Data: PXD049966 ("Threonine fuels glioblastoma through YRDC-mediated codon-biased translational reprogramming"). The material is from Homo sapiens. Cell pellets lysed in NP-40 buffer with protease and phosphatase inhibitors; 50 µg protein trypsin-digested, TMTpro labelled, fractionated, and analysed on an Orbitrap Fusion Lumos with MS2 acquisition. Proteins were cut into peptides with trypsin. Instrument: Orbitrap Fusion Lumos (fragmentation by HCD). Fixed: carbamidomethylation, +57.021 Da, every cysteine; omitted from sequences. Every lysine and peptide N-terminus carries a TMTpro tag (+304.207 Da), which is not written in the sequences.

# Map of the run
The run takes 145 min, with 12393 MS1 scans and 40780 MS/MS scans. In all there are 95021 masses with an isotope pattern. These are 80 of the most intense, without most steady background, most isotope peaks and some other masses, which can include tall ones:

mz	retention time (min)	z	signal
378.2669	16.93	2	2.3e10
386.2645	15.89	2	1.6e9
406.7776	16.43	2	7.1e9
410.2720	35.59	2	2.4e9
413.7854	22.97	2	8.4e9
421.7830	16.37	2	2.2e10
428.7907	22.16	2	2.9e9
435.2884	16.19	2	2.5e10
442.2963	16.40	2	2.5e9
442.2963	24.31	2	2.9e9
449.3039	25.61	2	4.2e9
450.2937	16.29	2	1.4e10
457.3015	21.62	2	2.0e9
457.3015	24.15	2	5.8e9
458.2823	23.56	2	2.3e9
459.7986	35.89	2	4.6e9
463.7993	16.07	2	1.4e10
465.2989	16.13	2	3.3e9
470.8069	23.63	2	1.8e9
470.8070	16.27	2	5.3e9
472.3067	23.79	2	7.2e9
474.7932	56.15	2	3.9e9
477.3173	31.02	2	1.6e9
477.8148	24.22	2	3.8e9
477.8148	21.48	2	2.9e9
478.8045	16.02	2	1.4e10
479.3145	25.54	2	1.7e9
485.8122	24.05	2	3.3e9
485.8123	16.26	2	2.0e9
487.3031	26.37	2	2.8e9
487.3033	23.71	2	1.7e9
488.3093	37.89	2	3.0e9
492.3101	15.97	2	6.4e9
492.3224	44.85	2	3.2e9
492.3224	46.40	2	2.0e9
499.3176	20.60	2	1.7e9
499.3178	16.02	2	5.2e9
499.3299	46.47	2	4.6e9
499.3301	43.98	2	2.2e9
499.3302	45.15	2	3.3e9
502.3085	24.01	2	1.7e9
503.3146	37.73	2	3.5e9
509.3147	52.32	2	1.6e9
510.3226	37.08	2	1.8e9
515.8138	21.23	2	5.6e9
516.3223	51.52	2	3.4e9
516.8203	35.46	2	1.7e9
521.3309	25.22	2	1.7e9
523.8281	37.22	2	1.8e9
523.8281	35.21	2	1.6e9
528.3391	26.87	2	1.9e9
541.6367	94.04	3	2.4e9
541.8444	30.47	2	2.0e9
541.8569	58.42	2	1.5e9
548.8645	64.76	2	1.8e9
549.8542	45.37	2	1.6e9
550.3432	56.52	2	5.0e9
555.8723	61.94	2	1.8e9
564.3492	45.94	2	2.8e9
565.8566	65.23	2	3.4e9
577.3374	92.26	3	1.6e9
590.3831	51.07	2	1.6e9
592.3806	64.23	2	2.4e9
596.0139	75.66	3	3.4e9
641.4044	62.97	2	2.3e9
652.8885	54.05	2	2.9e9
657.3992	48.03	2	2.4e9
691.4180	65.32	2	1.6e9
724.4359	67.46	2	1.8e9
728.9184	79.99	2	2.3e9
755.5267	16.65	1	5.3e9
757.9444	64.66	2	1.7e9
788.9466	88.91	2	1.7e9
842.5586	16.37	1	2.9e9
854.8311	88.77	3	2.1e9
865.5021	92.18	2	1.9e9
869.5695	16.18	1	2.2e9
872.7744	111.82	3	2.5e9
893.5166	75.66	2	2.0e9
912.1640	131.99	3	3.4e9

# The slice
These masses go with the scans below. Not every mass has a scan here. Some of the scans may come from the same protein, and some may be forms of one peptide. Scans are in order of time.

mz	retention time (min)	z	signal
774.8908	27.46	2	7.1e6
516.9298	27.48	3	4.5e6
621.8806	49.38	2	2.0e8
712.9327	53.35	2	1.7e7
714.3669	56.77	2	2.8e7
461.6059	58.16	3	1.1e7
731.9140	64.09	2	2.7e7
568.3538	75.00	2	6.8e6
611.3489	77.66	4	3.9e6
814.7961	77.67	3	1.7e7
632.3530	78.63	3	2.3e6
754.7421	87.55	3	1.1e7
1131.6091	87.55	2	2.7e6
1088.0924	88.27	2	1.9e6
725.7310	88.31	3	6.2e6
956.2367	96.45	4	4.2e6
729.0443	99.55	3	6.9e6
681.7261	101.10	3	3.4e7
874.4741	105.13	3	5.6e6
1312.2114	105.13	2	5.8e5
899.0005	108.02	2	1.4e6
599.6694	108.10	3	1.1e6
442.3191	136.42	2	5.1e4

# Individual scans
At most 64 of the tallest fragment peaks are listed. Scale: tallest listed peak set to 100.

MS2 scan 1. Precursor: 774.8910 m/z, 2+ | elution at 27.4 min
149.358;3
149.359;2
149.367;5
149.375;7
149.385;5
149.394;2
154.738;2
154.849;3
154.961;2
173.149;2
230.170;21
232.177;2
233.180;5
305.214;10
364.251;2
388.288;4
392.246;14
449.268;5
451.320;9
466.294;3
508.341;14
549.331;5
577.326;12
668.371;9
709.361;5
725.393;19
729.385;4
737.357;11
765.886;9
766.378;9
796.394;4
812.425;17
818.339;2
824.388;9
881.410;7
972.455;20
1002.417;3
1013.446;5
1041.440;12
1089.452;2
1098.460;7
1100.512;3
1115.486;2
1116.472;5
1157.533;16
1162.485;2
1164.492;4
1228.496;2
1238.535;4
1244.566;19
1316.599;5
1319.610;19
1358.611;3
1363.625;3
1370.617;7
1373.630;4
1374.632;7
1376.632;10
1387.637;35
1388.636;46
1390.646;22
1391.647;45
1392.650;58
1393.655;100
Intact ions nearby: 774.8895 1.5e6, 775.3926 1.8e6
Fragment assignments:
305.214 tag ion
364.251 a1
392.246 b1
449.268 b2
451.320 y1
508.341 y2
549.331 a3
577.326 b3
668.371 y3
709.361 a4
725.393 y4
737.357 b4
765.886 precursor-H2O++
766.378 precursor-NH3++
796.394 a5
812.425 y5
824.388 b5
881.410 b6
972.455 y6
1013.446 a7
1041.440 b7
1098.460 b8
1100.512 y7
1157.533 y8
Candidates:
1) SGQCSGCGK (confidence 99%)
Source protein: Mitochondrial ribonuclease P catalytic subunit (PRORP, O15091)

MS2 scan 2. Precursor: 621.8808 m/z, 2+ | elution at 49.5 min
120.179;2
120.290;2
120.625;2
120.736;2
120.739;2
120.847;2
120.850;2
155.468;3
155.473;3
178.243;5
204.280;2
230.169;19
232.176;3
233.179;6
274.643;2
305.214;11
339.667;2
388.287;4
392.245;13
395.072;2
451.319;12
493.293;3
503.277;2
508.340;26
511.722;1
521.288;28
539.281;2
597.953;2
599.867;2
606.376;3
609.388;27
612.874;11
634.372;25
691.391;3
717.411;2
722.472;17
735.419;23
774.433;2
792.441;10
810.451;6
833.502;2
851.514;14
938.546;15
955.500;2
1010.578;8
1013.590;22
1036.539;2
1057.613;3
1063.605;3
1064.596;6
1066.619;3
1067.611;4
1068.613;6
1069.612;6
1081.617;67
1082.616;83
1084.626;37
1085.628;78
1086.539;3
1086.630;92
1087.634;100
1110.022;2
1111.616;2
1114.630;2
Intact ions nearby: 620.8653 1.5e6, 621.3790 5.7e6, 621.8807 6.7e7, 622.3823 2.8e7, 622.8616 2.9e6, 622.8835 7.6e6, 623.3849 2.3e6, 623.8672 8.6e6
Fragment assignments: nothing assigned
Candidates: unassigned

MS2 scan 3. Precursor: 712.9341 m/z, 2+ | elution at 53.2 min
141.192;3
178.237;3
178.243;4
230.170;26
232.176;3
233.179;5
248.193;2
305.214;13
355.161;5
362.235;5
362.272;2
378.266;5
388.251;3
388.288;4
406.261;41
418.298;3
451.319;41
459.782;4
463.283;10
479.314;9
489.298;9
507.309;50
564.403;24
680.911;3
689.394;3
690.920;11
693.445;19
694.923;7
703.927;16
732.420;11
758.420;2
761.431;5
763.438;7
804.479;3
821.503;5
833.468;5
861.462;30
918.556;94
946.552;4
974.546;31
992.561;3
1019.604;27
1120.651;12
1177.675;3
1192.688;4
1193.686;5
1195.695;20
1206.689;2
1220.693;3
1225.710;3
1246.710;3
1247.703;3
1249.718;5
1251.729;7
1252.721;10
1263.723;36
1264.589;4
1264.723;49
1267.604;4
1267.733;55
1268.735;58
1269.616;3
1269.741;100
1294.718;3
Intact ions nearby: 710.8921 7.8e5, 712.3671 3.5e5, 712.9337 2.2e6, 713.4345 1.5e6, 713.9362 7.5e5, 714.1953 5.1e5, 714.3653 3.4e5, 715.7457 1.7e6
Fragment assignments:
305.214 tag ion
355.161 int(PQE)
378.266 a1
406.261 b1
451.319 y1
459.782 y5++
479.314 a2
489.298 b2-H2O
507.309 b2
564.403 y2
693.445 y3
703.927 precursor-H2O++
732.420 b4
804.479 y4-NH3
821.503 y4
833.468 a5
861.462 b5
918.556 y5
946.552 a6
974.546 b6
1019.604 y6
Candidates:
1) TTPQELK (confidence 90%)
2) TTPQEIK (confidence 5%)
Leucine and isoleucine cannot be told apart here.
Source protein: Mitochondrial ribonuclease P catalytic subunit (PRORP, O15091) (or a close relative)

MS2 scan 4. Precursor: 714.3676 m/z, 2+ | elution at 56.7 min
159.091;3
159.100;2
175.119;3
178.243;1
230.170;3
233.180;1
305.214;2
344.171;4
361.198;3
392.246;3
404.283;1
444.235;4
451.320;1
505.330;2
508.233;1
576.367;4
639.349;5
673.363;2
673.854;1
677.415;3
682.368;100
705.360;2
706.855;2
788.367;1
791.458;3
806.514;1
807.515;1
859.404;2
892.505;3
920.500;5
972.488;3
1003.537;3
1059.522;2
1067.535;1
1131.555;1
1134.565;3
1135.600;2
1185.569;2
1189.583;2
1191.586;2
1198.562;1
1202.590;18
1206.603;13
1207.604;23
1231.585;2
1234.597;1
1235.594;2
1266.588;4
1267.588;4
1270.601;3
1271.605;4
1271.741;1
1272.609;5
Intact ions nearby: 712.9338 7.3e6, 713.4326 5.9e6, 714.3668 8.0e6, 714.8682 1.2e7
Fragment assignments:
159.091 Imm-W
175.119 y1
305.214 tag ion
344.171 y2-NH3
361.198 y2
392.246 b1
444.235 y3-CH4SO
508.233 y3
682.368 precursor-CH4SO++
705.360 precursor-H2O++
892.505 a4
920.500 b4
972.488 y6-CH4SO
1003.537 b5-CH4SO
1067.535 b5
Candidates:
1) SWRWM[Oxidation]WR (confidence 50%)
Source protein: Isoform 4 of Max dimerization protein 3 (MXD3, Q9BW11-4), if the peptide is right

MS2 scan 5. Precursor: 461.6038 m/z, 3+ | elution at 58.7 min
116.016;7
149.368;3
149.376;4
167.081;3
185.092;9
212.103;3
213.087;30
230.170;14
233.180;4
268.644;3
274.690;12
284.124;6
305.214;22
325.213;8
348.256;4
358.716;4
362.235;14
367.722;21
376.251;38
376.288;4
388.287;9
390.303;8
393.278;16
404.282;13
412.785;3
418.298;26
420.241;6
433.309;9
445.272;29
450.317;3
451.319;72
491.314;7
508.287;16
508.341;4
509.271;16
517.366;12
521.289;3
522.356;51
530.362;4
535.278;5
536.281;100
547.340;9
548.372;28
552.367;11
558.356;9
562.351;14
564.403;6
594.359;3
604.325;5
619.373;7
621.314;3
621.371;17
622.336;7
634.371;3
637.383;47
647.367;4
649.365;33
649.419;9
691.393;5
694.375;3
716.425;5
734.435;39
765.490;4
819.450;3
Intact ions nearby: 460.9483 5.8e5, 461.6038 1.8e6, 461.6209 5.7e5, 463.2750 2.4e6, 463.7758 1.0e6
Fragment assignments:
185.092 int(PD-CO)
213.087 int(PD)
284.124 int(PDA)
305.214 tag ion
348.256 a1
358.716 y4-H2O++
367.722 y4++
376.251 b1
433.309 y1-H2O
451.319 y1
508.287 a2
522.356 y2
536.281 b2
619.373 y3-H2O
621.371 a3
637.383 y3
649.365 b3
716.425 y4-H2O
734.435 y4
Candidates:
1) ACLPDAK (confidence 99%)
Source protein: Mitochondrial ribonuclease P catalytic subunit (PRORP, O15091)

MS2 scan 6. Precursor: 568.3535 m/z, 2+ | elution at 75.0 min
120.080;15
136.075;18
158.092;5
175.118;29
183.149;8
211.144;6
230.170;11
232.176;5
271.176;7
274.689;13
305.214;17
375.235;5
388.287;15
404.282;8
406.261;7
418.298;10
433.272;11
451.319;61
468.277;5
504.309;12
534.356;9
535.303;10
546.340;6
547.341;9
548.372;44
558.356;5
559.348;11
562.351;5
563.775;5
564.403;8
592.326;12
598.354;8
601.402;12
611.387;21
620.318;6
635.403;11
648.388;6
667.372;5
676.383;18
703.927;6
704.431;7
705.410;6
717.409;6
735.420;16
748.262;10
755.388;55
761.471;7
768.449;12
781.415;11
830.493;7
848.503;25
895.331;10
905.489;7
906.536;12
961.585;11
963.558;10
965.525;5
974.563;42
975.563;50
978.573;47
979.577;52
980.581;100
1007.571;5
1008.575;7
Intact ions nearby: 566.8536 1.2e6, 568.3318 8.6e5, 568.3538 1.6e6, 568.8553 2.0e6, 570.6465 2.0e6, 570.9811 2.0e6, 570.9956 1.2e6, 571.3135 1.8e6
Fragment assignments:
158.092 y1-NH3
175.118 y1
271.176 y2-NH3
305.214 tag ion
406.261 b1
535.303 b2
559.348 precursor-H2O++
601.402 y5
648.388 b3
717.409 b4-H2O
735.420 b4
830.493 b5-H2O
848.503 b5
961.585 b6
Candidates:
1) TELSLLR (confidence 95%)
Source protein: Transmembrane anterior posterior transformation protein 1 homolog (TAPT1, Q6NXT6)

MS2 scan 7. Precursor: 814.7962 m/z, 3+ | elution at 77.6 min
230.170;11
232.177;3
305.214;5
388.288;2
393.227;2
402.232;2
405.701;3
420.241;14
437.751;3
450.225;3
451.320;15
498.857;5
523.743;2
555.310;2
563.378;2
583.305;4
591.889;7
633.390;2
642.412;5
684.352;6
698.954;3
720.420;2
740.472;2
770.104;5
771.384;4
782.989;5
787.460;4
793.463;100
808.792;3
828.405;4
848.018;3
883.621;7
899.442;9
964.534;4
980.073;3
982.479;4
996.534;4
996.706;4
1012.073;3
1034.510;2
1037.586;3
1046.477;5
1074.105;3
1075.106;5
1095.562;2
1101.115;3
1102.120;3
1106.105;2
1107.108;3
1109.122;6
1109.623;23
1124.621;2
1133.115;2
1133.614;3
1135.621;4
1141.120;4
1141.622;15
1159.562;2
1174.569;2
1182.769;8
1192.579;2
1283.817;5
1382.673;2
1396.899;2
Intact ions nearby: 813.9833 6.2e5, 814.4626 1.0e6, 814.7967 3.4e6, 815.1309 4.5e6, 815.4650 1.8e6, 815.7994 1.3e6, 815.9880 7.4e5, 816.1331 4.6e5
Fragment assignments:
305.214 tag ion
420.241 b1
451.320 y1
498.857 y3++
555.310 a2
563.378 y4++
583.305 b2
591.889 y5++
642.412 y6++
684.352 b3
698.954 y7++
771.384 b4
793.463 precursor-CH4SO+++
808.792 precursor-H2O+++
828.405 b5
883.621 y2
899.442 b6
980.073 y13-CH4SO++
982.479 b7-CH4SO
996.534 b13++
996.706 y3
1012.073 y13++
1046.477 b7
1095.562 b8-CH4SO
1159.562 b8
1182.769 y5
1283.817 y6
1382.673 b11-CH4SO
1396.899 y7
Candidates:
1) DYTSGAM[Oxidation]LTGELKK (confidence 99%)
Source protein: Tryptophan--tRNA ligase, cytoplasmic (WARS1, P23381)

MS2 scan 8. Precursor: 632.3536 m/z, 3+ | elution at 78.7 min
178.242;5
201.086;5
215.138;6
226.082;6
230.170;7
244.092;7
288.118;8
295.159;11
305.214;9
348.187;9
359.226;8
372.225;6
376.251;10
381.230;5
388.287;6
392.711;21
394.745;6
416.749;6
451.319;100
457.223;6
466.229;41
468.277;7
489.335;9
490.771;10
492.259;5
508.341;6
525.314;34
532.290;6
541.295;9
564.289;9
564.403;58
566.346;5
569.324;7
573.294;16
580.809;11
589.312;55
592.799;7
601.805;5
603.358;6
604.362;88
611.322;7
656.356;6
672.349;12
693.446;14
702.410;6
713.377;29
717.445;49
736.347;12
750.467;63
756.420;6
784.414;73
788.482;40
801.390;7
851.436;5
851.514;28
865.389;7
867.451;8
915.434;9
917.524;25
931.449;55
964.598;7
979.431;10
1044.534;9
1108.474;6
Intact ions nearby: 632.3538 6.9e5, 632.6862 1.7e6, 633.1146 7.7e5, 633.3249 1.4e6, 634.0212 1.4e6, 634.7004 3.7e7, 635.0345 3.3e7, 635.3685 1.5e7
Fragment assignments:
215.138 int(LT)
288.118 int(TGE)
305.214 tag ion
451.319 y1
468.277 b1
564.403 y2
569.324 b2
656.356 b3
693.446 y3
713.377 b4
750.467 y4
756.420 a5
784.414 b5
851.514 y5
867.451 b6-CH4SO
931.449 b6
964.598 y6
1044.534 b7
Candidates:
1) YTSGAM[Oxidation]LTGELK (confidence 99%)
Source protein: Tryptophan--tRNA ligase, cytoplasmic (WARS1, P23381)

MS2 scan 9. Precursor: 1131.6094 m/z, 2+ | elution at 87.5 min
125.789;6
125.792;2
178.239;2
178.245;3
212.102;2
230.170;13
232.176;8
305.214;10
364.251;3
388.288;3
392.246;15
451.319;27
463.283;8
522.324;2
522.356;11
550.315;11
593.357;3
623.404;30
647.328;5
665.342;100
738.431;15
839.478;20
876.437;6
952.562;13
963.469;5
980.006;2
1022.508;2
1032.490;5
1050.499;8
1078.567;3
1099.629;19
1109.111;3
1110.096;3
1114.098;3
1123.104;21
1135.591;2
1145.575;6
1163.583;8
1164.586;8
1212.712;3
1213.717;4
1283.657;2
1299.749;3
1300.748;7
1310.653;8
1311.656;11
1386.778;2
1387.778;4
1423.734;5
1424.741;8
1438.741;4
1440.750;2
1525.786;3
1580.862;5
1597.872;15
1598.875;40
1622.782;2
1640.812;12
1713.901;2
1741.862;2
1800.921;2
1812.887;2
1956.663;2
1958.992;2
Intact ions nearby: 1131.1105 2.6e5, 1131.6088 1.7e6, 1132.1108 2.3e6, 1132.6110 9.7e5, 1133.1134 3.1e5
Fragment assignments:
212.102 int(PN)
305.214 tag ion
364.251 a1
392.246 b1
451.319 y1
463.283 b2
522.324 a3
522.356 y2
550.315 b3
623.404 y3
647.328 b4-H2O
665.342 b4
738.431 y4
839.478 y5
876.437 b6
952.562 y6
963.469 b7
1022.508 a8
1032.490 b8-H2O
1050.499 b8
1099.629 y7
1123.104 precursor-NH3++
1135.591 a9
1145.575 b9-H2O
1163.583 b9
1164.586 b9 13C
1212.712 y8
1213.717 y8 13C
1299.749 y9
1310.653 b10
1311.656 b10 13C
1386.778 y10
1423.734 b11
1424.741 b11 13C
1597.872 y12
1622.782 b13-NH3
Candidates:
1) SASDPNSSIFLTDTAK (confidence 99%)
Source protein: Tryptophan--tRNA ligase, cytoplasmic (WARS1, P23381)

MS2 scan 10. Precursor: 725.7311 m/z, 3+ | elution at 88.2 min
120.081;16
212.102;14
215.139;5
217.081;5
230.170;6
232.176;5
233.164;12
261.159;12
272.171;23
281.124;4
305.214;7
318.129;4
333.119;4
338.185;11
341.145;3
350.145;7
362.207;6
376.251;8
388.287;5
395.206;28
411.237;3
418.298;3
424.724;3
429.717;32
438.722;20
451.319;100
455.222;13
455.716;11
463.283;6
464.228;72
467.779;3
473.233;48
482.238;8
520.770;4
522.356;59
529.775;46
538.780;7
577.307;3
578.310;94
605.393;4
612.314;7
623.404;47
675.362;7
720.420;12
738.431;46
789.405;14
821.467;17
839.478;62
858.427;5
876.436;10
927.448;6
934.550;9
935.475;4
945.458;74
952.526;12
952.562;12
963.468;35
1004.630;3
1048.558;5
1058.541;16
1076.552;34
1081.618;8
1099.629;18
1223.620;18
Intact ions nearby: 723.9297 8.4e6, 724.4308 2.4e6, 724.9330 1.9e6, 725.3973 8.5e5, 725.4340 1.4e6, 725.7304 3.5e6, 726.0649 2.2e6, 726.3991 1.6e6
Against scan 9, the neutral mass is about 87.03 Da lighter. Shared peaks include scan 9's y1, y2, y3, y4, y5, y6 and y7. Moved by the same mass: scan 9's b2 to 376.251 (b1 here), b3 to 463.283 (b2 here), b4 to 578.310 (b3 here), b6 to 789.405 (b5 here), b7 to 876.436 (b6 here).
Fragment assignments:
120.081 Imm-F
212.102 int(PN)
215.139 int(LT)
217.081 int(TD)
233.164 int(IF-CO)
261.159 int(IF)
305.214 tag ion
318.129 int(TDT)
362.207 int(FLT)
376.251 b1
411.237 y5-H2O++
451.319 y1
463.283 b2
467.779 y6-H2O++
522.356 y2
578.310 b3
605.393 y3-H2O
623.404 y3
675.362 b4
720.420 y4-H2O
738.431 y4
789.405 b5
821.467 y5-H2O
839.478 y5
858.427 b6-H2O
876.436 b6
934.550 y6-H2O
935.475 a7
945.458 b7-H2O
952.562 y6
963.468 b7
1048.558 a8
1058.541 b8-H2O
1076.552 b8
1081.618 y7-H2O
1099.629 y7
1223.620 b9
Candidates:
1) ASDPNSSIFLTDTAK (confidence 99%)
Source protein: Tryptophan--tRNA ligase, cytoplasmic (WARS1, P23381)

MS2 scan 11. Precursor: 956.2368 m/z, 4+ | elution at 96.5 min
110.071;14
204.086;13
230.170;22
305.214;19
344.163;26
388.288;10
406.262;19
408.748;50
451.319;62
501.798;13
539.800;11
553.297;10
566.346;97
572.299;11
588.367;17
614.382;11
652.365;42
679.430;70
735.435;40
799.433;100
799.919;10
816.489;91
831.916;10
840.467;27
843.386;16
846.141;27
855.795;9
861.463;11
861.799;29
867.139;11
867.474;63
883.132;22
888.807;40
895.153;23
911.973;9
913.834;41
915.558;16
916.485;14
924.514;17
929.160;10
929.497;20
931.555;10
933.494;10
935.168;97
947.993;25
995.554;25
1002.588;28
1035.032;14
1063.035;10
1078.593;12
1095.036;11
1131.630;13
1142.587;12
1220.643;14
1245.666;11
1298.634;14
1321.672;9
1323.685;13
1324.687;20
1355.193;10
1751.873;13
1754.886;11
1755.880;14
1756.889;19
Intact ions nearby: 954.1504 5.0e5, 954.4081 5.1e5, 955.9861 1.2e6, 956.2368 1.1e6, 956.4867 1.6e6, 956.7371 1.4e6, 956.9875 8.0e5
Fragment assignments: nothing assigned
Candidates: unidentified

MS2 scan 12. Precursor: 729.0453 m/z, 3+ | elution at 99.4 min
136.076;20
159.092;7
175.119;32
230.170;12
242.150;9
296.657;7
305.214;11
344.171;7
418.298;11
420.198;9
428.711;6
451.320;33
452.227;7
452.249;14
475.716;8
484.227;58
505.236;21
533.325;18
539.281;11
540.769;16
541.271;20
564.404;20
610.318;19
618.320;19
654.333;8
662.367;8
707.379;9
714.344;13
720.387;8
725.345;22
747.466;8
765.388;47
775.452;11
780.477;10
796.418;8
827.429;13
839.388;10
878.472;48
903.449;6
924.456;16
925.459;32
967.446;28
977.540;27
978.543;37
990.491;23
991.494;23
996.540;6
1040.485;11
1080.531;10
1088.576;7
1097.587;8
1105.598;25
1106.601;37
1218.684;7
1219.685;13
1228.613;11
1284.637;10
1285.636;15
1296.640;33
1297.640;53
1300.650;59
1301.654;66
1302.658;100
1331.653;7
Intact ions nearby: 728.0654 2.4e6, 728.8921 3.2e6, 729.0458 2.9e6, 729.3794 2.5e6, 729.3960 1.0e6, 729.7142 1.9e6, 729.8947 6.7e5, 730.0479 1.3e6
Fragment assignments:
175.119 y1
305.214 tag ion
452.249 b1
505.236 y4
539.281 b2
610.318 b3
618.320 y5
725.345 b4
765.388 y6
839.388 b5
878.472 y7
903.449 b6-CH4SO
967.446 b6
977.540 y8
1080.531 b7
1088.576 y9-NH3
1105.598 y9
1218.684 y10
Candidates:
1) M[Oxidation]SADNQLQVIFITNDR (confidence 99%)
Source protein: Exosome complex exonuclease RRP44 (DIS3, Q9Y2L1)

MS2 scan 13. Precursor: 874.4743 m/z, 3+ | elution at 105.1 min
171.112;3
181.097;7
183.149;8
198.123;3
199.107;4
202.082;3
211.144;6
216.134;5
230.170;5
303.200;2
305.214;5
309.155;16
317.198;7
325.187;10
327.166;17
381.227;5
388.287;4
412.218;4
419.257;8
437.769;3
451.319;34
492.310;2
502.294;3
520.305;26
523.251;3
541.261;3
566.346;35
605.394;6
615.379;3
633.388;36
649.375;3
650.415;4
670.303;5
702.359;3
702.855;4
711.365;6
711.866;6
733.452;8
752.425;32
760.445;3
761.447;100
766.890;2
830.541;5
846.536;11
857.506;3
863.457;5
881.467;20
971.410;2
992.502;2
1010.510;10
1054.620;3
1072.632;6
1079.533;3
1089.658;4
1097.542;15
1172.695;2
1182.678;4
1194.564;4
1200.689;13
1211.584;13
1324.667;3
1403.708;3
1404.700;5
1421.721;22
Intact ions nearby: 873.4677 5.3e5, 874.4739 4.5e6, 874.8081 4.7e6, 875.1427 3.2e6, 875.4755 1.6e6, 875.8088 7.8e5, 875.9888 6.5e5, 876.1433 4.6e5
Fragment assignments:
171.112 int(PT-CO)
181.097 int(PT-H2O)
183.149 int(LP-CO)
199.107 int(PT)
202.082 int(NS)
211.144 int(LP)
305.214 tag ion
309.155 int(PTQ-H2O)
325.187 int(PLN)
327.166 int(PTQ)
412.218 int(PLNS)
419.257 b1
451.319 y1
492.310 a2
502.294 b2-H2O
520.305 b2
541.261 int(PLNSE)
566.346 y2
605.394 a3
615.379 b3-H2O
633.388 b3
670.303 int(PLNSEE)
702.359 y9-H2O++
702.855 y9-NH3++
711.365 y9++
711.866 y9++ 13C
733.452 a4
752.425 y3
761.447 b4
857.506 b5-NH3
863.457 y4-H2O
881.467 y4
992.502 y5-H2O
1010.510 y5
1054.620 b7-H2O
1072.632 b7
1079.533 y6-H2O
1097.542 y6
1172.695 a8
1182.678 b8-H2O
1194.564 y7-NH3
1200.689 b8
1211.584 y7
1324.667 y8
1403.708 y9-H2O
1404.700 y9-NH3
1421.721 y9
Candidates:
1) NTIQLPTQPLNSEEWDK (confidence 99%)
Source protein: Mitochondrial ribonuclease P catalytic subunit (PRORP, O15091)

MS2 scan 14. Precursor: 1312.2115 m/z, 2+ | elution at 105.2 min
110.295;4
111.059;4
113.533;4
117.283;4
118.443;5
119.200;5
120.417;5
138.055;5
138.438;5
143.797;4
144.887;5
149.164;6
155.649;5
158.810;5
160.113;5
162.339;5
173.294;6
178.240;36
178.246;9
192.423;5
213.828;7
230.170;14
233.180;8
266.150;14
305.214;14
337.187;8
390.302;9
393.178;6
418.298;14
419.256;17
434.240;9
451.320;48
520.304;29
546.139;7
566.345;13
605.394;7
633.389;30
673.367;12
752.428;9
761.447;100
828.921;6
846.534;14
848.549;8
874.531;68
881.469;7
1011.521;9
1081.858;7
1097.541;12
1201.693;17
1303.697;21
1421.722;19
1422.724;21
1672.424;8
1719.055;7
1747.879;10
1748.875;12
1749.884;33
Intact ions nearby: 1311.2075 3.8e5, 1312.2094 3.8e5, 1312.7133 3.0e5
Fragment assignments:
305.214 tag ion
419.256 b1
451.320 y1
520.304 b2
566.345 y2
605.394 a3
633.389 b3
752.428 y3
761.447 b4
846.534 a5
874.531 b5
881.469 y4
1097.541 y6
1421.722 y9
1422.724 y9 13C
1747.879 y12
1748.875 y12 13C
1749.884 y12 13C2
Candidates:
1) NTIQLPTQPLNSEEWDK selected as M+2 (confidence 98%)
Source protein: Mitochondrial ribonuclease P catalytic subunit (PRORP, O15091)

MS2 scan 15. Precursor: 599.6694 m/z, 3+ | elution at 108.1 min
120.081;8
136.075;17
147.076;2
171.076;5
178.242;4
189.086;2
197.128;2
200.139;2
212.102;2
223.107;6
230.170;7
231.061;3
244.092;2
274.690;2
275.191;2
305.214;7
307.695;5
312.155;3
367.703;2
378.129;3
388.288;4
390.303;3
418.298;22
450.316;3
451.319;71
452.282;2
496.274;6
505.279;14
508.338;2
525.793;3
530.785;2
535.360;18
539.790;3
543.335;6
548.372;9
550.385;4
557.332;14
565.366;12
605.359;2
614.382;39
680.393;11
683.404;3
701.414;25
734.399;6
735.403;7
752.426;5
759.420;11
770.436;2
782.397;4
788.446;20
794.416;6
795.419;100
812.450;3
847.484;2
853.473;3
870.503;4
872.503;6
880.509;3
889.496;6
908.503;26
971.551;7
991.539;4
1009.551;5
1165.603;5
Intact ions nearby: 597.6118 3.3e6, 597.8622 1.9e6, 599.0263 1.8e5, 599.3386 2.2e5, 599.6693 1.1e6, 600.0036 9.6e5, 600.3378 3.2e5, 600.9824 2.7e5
Fragment assignments:
120.081 Imm-F
136.075 Imm-Y
171.076 int(TS-H2O)
189.086 int(TS)
231.061 int(DD)
305.214 tag ion
307.695 y2++
378.129 int(FDD)
390.303 a1
418.298 b1
451.319 y1
565.366 b2
614.382 y2
680.393 b3
683.404 y3-H2O
701.414 y3
770.436 y4-H2O
788.446 y4
795.419 b4
880.509 a5
889.496 y5
908.503 b5
991.539 b6-H2O
1009.551 b6
1165.603 b8-H2O
Candidates:
1) LFDDLTSSYK (confidence 99%)
Source protein: Serine/threonine-protein phosphatase 2A 56 kDa regulatory subunit alpha isoform (PPP2R5A, Q15172)

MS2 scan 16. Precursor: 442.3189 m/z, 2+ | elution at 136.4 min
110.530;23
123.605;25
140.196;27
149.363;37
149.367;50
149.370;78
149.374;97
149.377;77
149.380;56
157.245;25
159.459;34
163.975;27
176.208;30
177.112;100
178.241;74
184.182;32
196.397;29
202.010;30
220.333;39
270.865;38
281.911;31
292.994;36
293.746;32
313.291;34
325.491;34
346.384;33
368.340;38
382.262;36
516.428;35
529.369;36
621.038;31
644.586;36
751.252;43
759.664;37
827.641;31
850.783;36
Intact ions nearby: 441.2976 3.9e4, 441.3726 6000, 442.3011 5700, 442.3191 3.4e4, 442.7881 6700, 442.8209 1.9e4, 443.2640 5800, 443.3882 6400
Fragment assignments: nothing assigned
Candidates: no reliable match

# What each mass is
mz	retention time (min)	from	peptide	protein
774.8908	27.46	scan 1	SGQCSGCGK	PRORP
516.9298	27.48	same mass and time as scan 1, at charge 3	SGQCSGCGK	PRORP
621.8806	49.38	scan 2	unknown	-
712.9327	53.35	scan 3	TTPQELK	PRORP (or a close relative)
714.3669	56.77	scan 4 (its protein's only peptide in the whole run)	SWRWM[Oxidation]WR (only a guess)	MXD3, if the peptide is right (rests on one peptide)
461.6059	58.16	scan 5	ACLPDAK	PRORP
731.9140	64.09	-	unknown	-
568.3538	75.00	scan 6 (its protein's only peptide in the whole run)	TELSLLR	TAPT1 (rests on one peptide)
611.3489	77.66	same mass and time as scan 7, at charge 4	DYTSGAM[Oxidation]LTGELKK	WARS1
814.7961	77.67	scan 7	DYTSGAM[Oxidation]LTGELKK	WARS1
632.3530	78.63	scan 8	YTSGAM[Oxidation]LTGELK	WARS1
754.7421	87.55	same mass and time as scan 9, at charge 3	SASDPNSSIFLTDTAK	WARS1
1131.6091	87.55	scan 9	SASDPNSSIFLTDTAK	WARS1
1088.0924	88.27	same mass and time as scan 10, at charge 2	ASDPNSSIFLTDTAK	WARS1
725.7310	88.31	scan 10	ASDPNSSIFLTDTAK	WARS1
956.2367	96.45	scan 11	unknown	-
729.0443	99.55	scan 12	M[Oxidation]SADNQLQVIFITNDR	DIS3
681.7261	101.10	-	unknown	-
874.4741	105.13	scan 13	NTIQLPTQPLNSEEWDK	PRORP
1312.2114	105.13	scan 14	NTIQLPTQPLNSEEWDK selected as M+2	PRORP
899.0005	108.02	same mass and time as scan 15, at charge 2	LFDDLTSSYK	PPP2R5A
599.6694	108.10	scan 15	LFDDLTSSYK	PPP2R5A
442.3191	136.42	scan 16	unknown	-

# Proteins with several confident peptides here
- Scans 1, 3, 5, 13 and 14: 4 peptides of Mitochondrial ribonuclease P catalytic subunit (PRORP, O15091). These scans cover residues 110-126, 345-353, 386-392 and 506-512 of its 583 residues. 1 of the peptides could also come from a close relative.
- Scans 7, 8, 9 and 10: 4 peptides of Tryptophan--tRNA ligase, cytoplasmic (WARS1, P23381). These scans cover residues 351-366 and 419-432 of its 471 residues.